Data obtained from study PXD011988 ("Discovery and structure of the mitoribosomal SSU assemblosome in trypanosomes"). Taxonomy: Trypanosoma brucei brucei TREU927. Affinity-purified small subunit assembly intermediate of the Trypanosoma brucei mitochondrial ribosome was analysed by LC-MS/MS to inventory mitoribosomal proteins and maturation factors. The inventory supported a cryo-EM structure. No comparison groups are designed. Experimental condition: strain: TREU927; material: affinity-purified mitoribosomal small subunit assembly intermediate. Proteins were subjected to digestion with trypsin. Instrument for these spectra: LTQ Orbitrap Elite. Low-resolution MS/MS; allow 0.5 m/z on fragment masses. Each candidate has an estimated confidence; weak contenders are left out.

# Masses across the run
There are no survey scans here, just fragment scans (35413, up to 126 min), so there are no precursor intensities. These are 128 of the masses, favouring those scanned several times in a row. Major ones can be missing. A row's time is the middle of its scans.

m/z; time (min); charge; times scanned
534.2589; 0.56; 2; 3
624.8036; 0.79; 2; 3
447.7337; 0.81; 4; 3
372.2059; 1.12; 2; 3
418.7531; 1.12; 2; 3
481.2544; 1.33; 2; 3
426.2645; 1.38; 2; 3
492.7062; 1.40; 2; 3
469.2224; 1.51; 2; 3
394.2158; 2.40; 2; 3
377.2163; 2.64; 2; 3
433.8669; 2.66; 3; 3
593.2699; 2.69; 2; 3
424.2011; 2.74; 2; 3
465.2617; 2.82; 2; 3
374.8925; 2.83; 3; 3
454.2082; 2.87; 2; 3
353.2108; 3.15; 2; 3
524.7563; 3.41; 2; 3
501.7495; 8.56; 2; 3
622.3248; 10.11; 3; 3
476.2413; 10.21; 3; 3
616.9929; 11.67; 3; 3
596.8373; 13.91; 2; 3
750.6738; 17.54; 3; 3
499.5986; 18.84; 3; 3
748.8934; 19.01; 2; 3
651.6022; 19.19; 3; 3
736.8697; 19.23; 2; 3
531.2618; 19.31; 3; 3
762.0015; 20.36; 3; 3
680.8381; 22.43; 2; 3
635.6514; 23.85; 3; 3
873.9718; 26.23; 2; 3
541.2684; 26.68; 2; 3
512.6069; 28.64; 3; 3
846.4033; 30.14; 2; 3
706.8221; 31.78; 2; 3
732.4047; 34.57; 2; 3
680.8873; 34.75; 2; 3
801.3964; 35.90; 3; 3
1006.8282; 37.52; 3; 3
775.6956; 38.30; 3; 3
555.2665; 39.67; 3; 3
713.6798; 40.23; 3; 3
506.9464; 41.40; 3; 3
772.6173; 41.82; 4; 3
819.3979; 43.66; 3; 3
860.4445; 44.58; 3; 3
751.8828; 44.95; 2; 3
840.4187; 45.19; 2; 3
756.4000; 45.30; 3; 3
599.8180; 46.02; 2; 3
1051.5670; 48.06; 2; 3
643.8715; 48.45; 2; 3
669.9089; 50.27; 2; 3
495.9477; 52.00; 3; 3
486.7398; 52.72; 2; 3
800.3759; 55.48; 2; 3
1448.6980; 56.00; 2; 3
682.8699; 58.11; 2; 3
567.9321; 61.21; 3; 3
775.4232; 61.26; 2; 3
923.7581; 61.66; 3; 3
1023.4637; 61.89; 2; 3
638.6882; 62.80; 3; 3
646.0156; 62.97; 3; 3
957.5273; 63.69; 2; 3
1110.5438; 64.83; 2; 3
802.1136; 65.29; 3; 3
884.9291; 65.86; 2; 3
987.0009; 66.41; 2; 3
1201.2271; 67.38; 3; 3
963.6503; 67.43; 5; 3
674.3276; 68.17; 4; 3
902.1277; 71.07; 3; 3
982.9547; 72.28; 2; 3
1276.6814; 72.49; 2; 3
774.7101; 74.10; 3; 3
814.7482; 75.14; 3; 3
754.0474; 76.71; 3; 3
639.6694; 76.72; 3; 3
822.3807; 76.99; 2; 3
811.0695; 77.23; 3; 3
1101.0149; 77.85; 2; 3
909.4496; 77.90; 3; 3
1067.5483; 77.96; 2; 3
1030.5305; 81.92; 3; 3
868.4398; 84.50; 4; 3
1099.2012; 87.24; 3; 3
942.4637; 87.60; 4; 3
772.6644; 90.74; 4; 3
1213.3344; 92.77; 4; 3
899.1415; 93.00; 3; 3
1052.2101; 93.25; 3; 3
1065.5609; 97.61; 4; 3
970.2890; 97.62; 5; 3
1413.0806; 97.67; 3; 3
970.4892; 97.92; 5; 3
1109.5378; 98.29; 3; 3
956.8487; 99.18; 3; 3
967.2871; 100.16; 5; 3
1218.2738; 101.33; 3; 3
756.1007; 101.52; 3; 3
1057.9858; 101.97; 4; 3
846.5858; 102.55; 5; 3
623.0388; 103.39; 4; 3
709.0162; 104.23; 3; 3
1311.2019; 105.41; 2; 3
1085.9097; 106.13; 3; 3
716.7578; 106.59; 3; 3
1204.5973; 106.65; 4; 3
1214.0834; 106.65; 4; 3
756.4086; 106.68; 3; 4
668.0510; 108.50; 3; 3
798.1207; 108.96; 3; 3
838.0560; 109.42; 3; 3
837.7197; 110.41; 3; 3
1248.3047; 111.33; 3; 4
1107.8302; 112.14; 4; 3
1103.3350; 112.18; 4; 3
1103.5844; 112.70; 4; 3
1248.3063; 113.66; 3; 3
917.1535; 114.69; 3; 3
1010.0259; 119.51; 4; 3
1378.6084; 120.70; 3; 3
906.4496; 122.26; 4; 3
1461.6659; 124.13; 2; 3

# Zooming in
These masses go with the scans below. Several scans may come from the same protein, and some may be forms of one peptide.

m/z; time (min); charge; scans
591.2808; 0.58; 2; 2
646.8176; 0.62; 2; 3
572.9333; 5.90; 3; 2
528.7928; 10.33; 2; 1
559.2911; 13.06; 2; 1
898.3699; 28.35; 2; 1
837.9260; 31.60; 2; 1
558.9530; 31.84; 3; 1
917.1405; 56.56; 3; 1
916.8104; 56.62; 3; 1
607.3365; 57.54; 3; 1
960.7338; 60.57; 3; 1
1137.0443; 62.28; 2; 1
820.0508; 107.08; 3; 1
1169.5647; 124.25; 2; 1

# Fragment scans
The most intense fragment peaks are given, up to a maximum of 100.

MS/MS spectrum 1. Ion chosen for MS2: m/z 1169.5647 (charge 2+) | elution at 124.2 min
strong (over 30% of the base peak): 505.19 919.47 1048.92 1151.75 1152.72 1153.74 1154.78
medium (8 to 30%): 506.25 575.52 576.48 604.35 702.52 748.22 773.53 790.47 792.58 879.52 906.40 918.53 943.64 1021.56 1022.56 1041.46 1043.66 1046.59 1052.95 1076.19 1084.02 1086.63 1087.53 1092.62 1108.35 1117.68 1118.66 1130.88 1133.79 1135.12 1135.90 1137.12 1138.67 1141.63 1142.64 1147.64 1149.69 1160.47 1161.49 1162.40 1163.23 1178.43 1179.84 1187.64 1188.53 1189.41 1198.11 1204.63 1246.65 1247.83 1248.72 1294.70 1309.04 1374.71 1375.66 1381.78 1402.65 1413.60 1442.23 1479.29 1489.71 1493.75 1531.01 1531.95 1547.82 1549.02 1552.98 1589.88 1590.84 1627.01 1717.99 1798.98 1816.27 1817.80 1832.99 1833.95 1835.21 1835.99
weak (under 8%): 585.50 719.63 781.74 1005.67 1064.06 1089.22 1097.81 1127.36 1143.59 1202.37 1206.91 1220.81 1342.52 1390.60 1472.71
Fragment assignments: no assignments
Candidates, best first: none found

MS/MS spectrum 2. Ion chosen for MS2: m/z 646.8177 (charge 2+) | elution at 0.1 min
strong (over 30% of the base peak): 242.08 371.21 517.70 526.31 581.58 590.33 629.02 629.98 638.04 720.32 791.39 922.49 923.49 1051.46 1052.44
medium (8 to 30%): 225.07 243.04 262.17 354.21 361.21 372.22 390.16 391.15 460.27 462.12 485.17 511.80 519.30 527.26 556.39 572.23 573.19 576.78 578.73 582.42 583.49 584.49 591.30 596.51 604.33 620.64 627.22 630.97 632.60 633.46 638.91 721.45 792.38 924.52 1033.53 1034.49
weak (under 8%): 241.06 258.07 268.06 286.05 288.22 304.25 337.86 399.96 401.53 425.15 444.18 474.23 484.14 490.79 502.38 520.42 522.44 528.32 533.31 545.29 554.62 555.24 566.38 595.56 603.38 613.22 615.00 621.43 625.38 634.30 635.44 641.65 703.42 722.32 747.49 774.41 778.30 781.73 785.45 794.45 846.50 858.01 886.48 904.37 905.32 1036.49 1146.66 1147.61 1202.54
Fragment assignments: 225.07 (b_2-NH3), 242.08 (b_2), 354.21 (b_3-NH3), 371.21 (b_3), 390.16 (y_3), 391.15 (y_3 isotope), 474.23 (a_4), 484.14 (b_4-H2O), 485.17 (b_4-NH3), 519.30 (y_4), 526.31 (y_9++), 545.29 (a_5), 555.24 (b_5-H2O), 573.19 (b_5), 590.33 (y_10++), 633.46 (y_5), 634.30 (y_5 isotope), 638.04 (prec-H2O++), 703.42 (y_6-NH3), 720.32 (y_6), 721.45 (y_6 isotope), 791.39 (y_7), 792.38 (y_7 isotope), 904.37 (y_8-H2O), 905.32 (y_8-NH3), 922.49 (y_8), 923.49 (y_8 isotope), 1034.49 (y_9-NH3), 1051.46 (y_9), 1052.44 (y_9 isotope), 1146.66 (b_10), 1147.61 (b_10 isotope)
Candidates, best first:
  IQEMASNESRK (confidence 0.99)

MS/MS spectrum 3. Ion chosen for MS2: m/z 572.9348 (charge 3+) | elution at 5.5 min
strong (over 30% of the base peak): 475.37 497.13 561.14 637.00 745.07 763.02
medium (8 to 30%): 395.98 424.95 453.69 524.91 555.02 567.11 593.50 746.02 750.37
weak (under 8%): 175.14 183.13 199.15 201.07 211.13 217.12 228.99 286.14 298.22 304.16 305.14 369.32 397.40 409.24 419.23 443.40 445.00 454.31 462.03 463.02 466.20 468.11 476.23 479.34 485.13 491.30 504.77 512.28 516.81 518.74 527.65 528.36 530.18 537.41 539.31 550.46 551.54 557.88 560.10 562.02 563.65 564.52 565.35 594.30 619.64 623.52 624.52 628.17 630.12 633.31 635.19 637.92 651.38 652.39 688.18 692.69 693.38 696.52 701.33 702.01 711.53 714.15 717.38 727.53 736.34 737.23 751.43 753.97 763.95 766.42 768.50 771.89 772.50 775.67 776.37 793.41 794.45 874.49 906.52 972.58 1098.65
Fragment assignments: 175.14 (y_1), 201.07 (a_2), 395.98 (y_9+++), 424.95 (y_10+++), 453.69 (b_8-H2O++), 475.37 (y_7++), 497.13 (y_12+++), 524.91 (y_8++), 593.50 (y_9++), 637.00 (y_10++), 651.38 (b_6-H2O), 652.39 (b_6-H2O isotope), 701.33 (y_11++), 745.07 (y_12++), 750.37 (b_7-H2O), 751.43 (b_7-H2O isotope), 763.02 (b_13-H2O++), 771.89 (b_13++), 793.41 (y_6)
Candidates, best first:
  EVSESHVRPENYDR (confidence 0.99)

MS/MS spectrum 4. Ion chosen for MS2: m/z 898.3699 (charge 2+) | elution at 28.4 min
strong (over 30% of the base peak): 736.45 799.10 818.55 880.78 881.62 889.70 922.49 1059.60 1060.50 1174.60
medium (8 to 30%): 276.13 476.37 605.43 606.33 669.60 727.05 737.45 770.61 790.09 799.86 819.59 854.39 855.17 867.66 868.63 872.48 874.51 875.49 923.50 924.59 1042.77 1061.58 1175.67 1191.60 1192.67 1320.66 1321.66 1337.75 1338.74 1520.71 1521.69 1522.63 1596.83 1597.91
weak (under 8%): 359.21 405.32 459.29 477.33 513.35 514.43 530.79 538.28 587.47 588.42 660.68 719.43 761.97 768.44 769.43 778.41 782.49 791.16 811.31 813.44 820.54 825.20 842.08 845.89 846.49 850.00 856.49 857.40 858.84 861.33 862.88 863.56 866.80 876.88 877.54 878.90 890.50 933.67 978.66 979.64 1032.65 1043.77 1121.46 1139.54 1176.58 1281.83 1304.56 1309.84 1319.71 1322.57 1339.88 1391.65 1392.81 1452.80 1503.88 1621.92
Fragment assignments: 405.32 (y_3), 459.29 (b_5), 476.37 (y_4), 477.33 (y_4 isotope), 605.43 (y_5), 606.33 (y_5 isotope), 669.60 (y_10++), 727.05 (y_11++), 736.45 (y_6), 770.61 (y_12++), 790.09 (y_13-H2O++), 799.10 (y_13++), 846.49 (a_8), 856.49 (b_8-H2O), 857.40 (b_8-NH3), 874.51 (b_8), 875.49 (b_8 isotope), 889.70 (prec-H2O++), 922.49 (y_7), 923.50 (y_7 isotope), 1059.60 (y_8), 1174.60 (y_9), 1175.67 (y_9 isotope), 1191.60 (b_10), 1192.67 (b_10 isotope), 1319.71 (y_10-H2O), 1320.66 (b_11), 1337.75 (y_10), 1338.74 (y_10 isotope), 1391.65 (b_12), 1452.80 (y_11), 1520.71 (b_13), 1596.83 (y_13)
Candidates, best first:
  AQGSDYDHWMEAETR (confidence 0.99)

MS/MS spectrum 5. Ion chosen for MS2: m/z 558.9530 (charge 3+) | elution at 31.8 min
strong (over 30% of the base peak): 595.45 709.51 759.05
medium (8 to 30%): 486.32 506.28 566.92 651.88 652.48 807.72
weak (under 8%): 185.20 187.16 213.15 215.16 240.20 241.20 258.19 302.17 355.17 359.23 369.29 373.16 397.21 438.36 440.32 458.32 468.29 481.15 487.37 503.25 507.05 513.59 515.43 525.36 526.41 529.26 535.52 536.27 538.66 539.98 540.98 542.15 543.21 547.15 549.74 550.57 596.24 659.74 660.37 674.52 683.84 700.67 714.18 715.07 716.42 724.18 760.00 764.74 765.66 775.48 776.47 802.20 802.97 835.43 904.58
Fragment assignments: 240.20 (b_3-H2O), 468.29 (b_5-H2O), 486.32 (b_5), 487.37 (b_5 isotope), 503.25 (y_4), 506.28 (y_13+++), 543.21 (b_6), 566.92 (y_9++), 595.45 (y_10++), 651.88 (y_11++), 709.51 (y_12++), 759.05 (y_13++)
Candidates, best first:
  ASVDIGPNRFDLNEK (confidence 0.99)

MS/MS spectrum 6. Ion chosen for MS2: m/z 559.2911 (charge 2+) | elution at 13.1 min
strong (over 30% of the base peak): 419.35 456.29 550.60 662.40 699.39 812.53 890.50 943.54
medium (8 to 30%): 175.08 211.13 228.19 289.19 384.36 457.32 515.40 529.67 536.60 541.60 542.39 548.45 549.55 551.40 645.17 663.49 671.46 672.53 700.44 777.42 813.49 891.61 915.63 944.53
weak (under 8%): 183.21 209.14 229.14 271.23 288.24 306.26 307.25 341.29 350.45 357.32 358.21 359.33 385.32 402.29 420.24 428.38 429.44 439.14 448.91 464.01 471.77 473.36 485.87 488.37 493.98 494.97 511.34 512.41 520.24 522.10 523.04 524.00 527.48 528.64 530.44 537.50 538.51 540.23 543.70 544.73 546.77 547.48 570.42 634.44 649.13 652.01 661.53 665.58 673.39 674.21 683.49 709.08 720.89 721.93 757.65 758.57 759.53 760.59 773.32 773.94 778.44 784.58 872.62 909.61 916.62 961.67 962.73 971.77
Fragment assignments: 175.08 (y_1), 211.13 (b_2-NH3), 228.19 (b_2), 288.24 (y_2-H2O), 289.19 (y_2-NH3), 306.26 (y_2), 341.29 (b_3), 402.29 (y_3-NH3), 419.35 (y_3), 420.24 (y_3 isotope), 456.29 (b_4), 457.32 (b_4 isotope), 548.45 (y_4), 550.60 (prec-H2O++), 570.42 (b_5), 662.40 (y_5), 663.49 (y_5 isotope), 699.39 (b_6), 700.44 (b_6 isotope), 777.42 (y_6), 778.44 (y_6 isotope), 812.53 (b_7), 813.49 (b_7 isotope), 890.50 (y_7), 891.61 (y_7 isotope), 943.54 (b_8), 944.53 (b_8 isotope)
Candidates, best first:
  ARLDNELMR (confidence 0.99)

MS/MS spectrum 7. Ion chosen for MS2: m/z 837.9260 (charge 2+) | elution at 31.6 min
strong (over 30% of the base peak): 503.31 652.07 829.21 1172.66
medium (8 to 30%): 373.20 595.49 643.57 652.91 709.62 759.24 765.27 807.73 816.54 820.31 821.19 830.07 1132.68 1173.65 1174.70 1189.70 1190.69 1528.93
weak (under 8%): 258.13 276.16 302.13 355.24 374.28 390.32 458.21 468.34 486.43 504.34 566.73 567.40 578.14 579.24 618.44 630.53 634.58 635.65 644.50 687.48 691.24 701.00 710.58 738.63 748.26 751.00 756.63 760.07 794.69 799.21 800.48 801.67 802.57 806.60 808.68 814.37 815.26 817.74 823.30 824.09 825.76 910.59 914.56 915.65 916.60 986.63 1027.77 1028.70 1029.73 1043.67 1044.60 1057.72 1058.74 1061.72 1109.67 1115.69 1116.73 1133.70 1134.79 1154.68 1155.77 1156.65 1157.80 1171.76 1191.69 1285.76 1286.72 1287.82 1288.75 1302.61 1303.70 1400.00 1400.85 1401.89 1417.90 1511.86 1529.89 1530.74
The same neutral mass as scan 5, at another charge and at about the same time. Recurring here: scan 5's y_4, y_10++, y_11++, y_12++ and y_13++.
Fragment assignments: 276.16 (y_2), 355.24 (b_4-H2O), 373.20 (b_4), 374.28 (b_4 isotope), 390.32 (y_3), 468.34 (b_5-H2O), 503.31 (y_4), 504.34 (y_4 isotope), 595.49 (y_10++), 618.44 (y_5), 652.07 (y_11++), 709.62 (y_12++), 759.24 (y_13++), 765.27 (y_6 or b_14++), 829.21 (prec-H2O++), 910.59 (b_9), 1057.72 (b_10), 1058.74 (b_10 isotope), 1115.69 (y_9-NH3), 1116.73 (y_9-NH3 isotope), 1132.68 (y_9), 1133.70 (y_9 isotope), 1154.68 (b_11-H2O), 1171.76 (y_10-H2O), 1172.66 (b_11), 1173.65 (b_11 isotope), 1189.70 (y_10), 1190.69 (y_10 isotope), 1511.86 (b_14-NH3), 1528.93 (b_14), 1529.89 (b_14 isotope)
Candidates, best first:
  ASVDIGPNRFDLNEK (confidence 0.99)

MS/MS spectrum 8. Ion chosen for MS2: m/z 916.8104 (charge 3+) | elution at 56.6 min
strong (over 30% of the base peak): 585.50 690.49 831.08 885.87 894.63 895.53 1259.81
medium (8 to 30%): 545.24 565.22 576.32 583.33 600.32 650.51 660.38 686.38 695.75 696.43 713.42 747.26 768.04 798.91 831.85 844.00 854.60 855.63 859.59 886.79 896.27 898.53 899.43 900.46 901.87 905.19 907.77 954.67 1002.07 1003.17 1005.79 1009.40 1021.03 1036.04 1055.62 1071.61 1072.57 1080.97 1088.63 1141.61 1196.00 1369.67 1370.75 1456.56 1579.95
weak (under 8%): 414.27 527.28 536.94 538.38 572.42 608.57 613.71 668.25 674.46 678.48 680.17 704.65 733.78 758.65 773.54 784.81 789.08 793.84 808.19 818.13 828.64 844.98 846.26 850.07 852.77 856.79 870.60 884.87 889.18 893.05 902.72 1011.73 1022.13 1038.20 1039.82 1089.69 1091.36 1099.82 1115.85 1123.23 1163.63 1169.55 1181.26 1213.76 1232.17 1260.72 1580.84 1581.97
Fragment assignments: 536.94 (y_9++), 545.24 (y_4), 585.50 (y_10++), 660.38 (y_5), 690.49 (y_12++), 747.26 (y_13++), 773.54 (y_6), 831.08 (y_15++), 894.63 (y_16++), 1055.62 (y_9-NH3), 1071.61 (b_9-NH3), 1072.57 (y_9), 1088.63 (b_9), 1089.69 (b_9 isotope), 1259.81 (y_22++), 1369.67 (b_12), 1370.75 (b_12 isotope), 1579.95 (b_14), 1580.84 (b_14 isotope)
Candidates, best first:
  VMEDEELNQPAIPLPPTTLDELRK (confidence 0.90)

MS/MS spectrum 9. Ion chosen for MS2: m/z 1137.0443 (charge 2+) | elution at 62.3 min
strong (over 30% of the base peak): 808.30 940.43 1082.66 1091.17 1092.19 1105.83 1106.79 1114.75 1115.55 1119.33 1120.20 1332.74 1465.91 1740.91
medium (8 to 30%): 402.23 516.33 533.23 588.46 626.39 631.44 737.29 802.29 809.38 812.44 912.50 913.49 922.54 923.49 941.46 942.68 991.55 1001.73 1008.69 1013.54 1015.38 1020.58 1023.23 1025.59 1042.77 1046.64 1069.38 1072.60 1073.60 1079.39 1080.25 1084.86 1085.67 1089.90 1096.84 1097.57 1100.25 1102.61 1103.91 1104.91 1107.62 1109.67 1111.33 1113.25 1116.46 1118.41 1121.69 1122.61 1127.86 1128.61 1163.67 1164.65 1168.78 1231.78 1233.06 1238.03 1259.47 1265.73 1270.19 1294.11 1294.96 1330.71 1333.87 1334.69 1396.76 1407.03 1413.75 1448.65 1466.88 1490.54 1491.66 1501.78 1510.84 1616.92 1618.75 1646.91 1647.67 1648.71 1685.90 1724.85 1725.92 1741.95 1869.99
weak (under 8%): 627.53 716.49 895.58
Fragment assignments: no assignments
Candidates, best first: no confident match

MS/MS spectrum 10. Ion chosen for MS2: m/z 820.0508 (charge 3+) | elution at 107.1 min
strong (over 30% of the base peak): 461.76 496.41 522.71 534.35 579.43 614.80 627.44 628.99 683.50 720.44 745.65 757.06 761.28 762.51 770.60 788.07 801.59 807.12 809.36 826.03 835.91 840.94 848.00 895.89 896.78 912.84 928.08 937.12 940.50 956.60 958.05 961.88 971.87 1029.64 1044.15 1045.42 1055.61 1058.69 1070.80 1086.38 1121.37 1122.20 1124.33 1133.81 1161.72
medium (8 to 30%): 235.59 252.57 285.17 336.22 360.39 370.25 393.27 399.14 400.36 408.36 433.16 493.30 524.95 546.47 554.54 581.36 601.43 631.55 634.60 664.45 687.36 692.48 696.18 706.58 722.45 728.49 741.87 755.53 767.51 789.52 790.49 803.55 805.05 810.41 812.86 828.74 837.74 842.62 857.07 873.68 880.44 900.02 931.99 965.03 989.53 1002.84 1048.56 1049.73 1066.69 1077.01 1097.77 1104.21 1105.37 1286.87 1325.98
Fragment assignments: no assignments
Candidates, best first: none found

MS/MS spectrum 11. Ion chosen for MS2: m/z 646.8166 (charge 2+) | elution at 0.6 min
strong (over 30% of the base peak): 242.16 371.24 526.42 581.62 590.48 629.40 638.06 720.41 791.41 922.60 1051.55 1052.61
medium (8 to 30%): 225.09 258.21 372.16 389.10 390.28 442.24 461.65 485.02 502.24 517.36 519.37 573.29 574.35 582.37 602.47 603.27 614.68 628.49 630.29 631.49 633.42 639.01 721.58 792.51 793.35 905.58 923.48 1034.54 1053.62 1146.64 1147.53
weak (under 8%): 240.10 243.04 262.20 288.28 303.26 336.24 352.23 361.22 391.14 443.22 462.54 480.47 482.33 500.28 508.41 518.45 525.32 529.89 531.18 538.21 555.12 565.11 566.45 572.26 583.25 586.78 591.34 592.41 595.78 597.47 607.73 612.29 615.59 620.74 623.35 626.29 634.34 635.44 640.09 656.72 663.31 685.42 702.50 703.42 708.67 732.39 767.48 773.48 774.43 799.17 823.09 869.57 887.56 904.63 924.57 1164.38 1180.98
Same precursor as scan 2 and at about the same time. Shared peaks include that scan's y_4, y_5, y_6, y_7, y_8, y_9, y_9++ and y_10++.
Fragment assignments: 225.09 (b_2-NH3), 242.16 (b_2), 303.26 (y_2), 371.24 (b_3), 390.28 (y_3), 391.14 (y_3 isotope), 502.24 (b_4), 519.37 (y_4), 526.42 (y_9++), 573.29 (b_5), 590.48 (y_10++), 633.42 (y_5), 634.34 (y_5 isotope), 638.06 (prec-H2O++), 703.42 (y_6-NH3), 720.41 (y_6), 721.58 (y_6 isotope), 773.48 (y_7-H2O), 791.41 (y_7), 792.51 (y_7 isotope), 922.60 (y_8), 923.48 (y_8 isotope), 1034.54 (y_9-NH3), 1051.55 (y_9), 1052.61 (y_9 isotope), 1146.64 (b_10)
Candidates, best first:
  IQEMASNESRK (confidence 0.99)

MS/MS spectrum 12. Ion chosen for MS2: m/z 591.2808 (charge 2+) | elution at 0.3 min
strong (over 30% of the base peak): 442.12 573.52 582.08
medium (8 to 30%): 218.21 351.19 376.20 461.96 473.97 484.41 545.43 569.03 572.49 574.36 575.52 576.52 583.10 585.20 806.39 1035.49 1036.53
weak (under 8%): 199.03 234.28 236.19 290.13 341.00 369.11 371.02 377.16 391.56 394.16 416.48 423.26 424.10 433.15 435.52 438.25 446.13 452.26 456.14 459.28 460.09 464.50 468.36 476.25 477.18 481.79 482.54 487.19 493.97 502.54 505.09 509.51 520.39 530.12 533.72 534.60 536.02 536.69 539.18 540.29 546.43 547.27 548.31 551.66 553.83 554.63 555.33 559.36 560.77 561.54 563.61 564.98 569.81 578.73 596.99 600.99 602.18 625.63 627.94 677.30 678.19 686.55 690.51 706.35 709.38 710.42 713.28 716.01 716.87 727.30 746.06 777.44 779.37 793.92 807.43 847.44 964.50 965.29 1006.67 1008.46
Fragment assignments: 218.21 (y_2), 376.20 (y_4), 377.16 (y_4 isotope), 461.96 (y_8++), 545.43 (b_5-H2O), 546.43 (b_5-H2O isotope), 582.08 (prec-H2O++), 677.30 (b_6), 806.39 (b_7), 807.43 (b_7 isotope), 964.50 (b_9), 1035.49 (b_10), 1036.53 (b_10 isotope)
Candidates, best first:
  GSDRFNESAAK (confidence 0.70)
  other (confidence 0.30)

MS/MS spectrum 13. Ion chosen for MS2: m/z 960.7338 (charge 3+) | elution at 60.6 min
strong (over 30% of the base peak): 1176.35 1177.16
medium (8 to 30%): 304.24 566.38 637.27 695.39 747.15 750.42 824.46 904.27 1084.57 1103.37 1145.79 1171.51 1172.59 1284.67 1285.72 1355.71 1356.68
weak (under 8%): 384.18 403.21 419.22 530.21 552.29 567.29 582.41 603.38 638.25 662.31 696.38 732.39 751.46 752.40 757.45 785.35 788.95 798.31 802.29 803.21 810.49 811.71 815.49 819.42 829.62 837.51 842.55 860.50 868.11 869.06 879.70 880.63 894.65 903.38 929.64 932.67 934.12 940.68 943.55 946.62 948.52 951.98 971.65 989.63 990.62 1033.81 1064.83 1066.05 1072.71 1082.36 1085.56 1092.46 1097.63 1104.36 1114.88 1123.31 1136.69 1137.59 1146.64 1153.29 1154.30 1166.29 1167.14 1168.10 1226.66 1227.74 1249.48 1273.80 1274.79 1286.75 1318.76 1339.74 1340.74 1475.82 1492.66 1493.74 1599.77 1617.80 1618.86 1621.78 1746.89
Fragment assignments: no assignments
Candidates, best first: not identified

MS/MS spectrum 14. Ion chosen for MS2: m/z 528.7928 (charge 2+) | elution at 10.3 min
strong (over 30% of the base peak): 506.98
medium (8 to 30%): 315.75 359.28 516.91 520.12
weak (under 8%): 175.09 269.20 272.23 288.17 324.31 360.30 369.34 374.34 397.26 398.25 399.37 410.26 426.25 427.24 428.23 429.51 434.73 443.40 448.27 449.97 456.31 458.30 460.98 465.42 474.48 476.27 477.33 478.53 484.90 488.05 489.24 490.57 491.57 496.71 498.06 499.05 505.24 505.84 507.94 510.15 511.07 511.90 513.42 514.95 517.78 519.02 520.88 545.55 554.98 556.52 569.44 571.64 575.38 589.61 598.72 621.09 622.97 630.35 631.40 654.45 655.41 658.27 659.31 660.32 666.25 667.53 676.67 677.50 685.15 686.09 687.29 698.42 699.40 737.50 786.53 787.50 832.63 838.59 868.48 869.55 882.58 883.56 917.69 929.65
Fragment assignments: 175.09 (y_1), 315.75 (y_5++), 359.28 (y_3), 360.30 (y_3 isotope), 427.24 (b_4), 478.53 (y_8++), 520.12 (prec-H2O++), 630.35 (y_5), 631.40 (y_5 isotope), 698.42 (b_6), 699.40 (b_6 isotope), 882.58 (b_8), 883.56 (b_8 isotope)
Candidates, best first:
  TPLDRDALR (confidence 0.85)
  other (confidence 0.15)

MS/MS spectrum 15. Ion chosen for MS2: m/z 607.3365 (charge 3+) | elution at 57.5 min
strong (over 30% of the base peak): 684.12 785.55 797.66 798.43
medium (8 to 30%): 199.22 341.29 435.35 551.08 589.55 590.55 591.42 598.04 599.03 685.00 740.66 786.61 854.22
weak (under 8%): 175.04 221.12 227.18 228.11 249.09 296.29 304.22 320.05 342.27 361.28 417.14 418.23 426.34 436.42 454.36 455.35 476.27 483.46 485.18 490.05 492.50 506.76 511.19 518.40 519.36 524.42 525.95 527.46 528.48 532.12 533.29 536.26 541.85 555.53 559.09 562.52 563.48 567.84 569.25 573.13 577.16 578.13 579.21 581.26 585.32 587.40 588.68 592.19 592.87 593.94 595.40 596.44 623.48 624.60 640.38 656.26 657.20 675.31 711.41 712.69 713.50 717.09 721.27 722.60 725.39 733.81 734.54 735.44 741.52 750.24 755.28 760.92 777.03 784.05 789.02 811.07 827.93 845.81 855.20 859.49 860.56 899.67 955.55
Fragment assignments: 199.22 (a_2), 227.18 (b_2), 341.29 (b_3), 454.36 (b_4), 455.35 (b_4 isotope), 599.03 (b_10++), 640.38 (b_5), 684.12 (y_11++), 740.66 (y_12++), 797.66 (y_13++), 854.22 (y_14++)
Candidates, best first:
  LLNLWADC(+57.02)LPLHVQK (confidence 0.99)

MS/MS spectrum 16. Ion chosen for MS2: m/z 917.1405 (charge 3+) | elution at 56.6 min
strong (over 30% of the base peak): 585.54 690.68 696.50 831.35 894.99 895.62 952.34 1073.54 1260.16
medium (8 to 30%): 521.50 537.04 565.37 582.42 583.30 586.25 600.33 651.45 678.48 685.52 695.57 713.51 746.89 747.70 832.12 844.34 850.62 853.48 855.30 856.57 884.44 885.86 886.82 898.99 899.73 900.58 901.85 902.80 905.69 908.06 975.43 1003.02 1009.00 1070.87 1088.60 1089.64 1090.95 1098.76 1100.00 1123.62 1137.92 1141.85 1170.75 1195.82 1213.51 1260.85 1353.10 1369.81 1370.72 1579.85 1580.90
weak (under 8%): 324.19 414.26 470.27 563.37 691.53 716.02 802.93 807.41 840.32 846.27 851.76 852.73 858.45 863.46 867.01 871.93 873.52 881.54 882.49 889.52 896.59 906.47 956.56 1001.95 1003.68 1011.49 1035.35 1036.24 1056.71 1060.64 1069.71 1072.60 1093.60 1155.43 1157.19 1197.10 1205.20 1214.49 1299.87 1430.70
Fragment assignments: 537.04 (y_9++), 585.54 (y_10++), 586.25 (b_5-H2O), 690.68 (y_12++), 746.89 (y_13++), 831.35 (y_15++), 846.27 (b_7), 856.57 (y_7-H2O), 884.44 (y_23+++), 894.99 (y_16++), 952.34 (y_17++), 975.43 (y_8), 1009.00 (y_18++), 1072.60 (y_9), 1073.54 (y_19++), 1089.64 (b_9), 1137.92 (y_20++), 1195.82 (y_21++), 1260.16 (y_22++)
Candidates, best first:
  VMEDEELN(+0.98)QPAIPLPPTTLDELRK (confidence 0.30)
  VMEDEELNQ(+0.98)PAIPLPPTTLDELRK (confidence 0.05)
  other (confidence 0.65)
Positional isomers that this scan does not fully resolve.

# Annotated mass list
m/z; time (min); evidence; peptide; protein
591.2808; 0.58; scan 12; GSDRFNESAAK (uncertain); Tb07.28B13.500, if the peptide is right
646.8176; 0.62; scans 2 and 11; IQEMASNESRK; tRNA/rRNA methyltransferase SpoU type domain-containing protein (Q38DC9)
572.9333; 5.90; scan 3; EVSESHVRPENYDR; tRNA/rRNA methyltransferase SpoU type domain-containing protein (Q38DC9)
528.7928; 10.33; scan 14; TPLDRDALR; tRNA/rRNA methyltransferase SpoU type domain-containing protein (Q38DC9)
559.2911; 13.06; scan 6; ARLDNELMR; tRNA/rRNA methyltransferase SpoU type domain-containing protein (Q38DC9)
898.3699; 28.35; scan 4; AQGSDYDHWMEAETR; tRNA/rRNA methyltransferase SpoU type domain-containing protein (Q38DC9)
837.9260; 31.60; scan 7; ASVDIGPNRFDLNEK; tRNA/rRNA methyltransferase SpoU type domain-containing protein (Q38DC9)
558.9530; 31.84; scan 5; ASVDIGPNRFDLNEK; tRNA/rRNA methyltransferase SpoU type domain-containing protein (Q38DC9)
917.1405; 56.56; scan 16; VMEDEELN(+0.98)QPAIPLPPTTLDELRK (only a guess); Tb07.28B13.500, if the peptide is right
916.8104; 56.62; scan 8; VMEDEELNQPAIPLPPTTLDELRK; Tb07.28B13.500
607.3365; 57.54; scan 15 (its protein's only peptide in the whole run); LLNLWADC(+57.02)LPLHVQK; Uncharacterized protein (Q381C4) (rests on one peptide)
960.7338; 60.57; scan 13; unknown; -
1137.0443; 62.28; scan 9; unknown; -
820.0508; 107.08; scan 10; unknown; -
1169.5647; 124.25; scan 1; unknown; -

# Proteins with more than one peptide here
- Scans 2, 3, 4, 5, 6, 7, 11 and 14: 6 peptides of tRNA/rRNA methyltransferase SpoU type domain-containing protein (Tb09.211.3800, Q38DC9). These scans cover residues 461-475, 488-496, 503-517, 519-529, 561-569 and 573-586 of its 586 residues.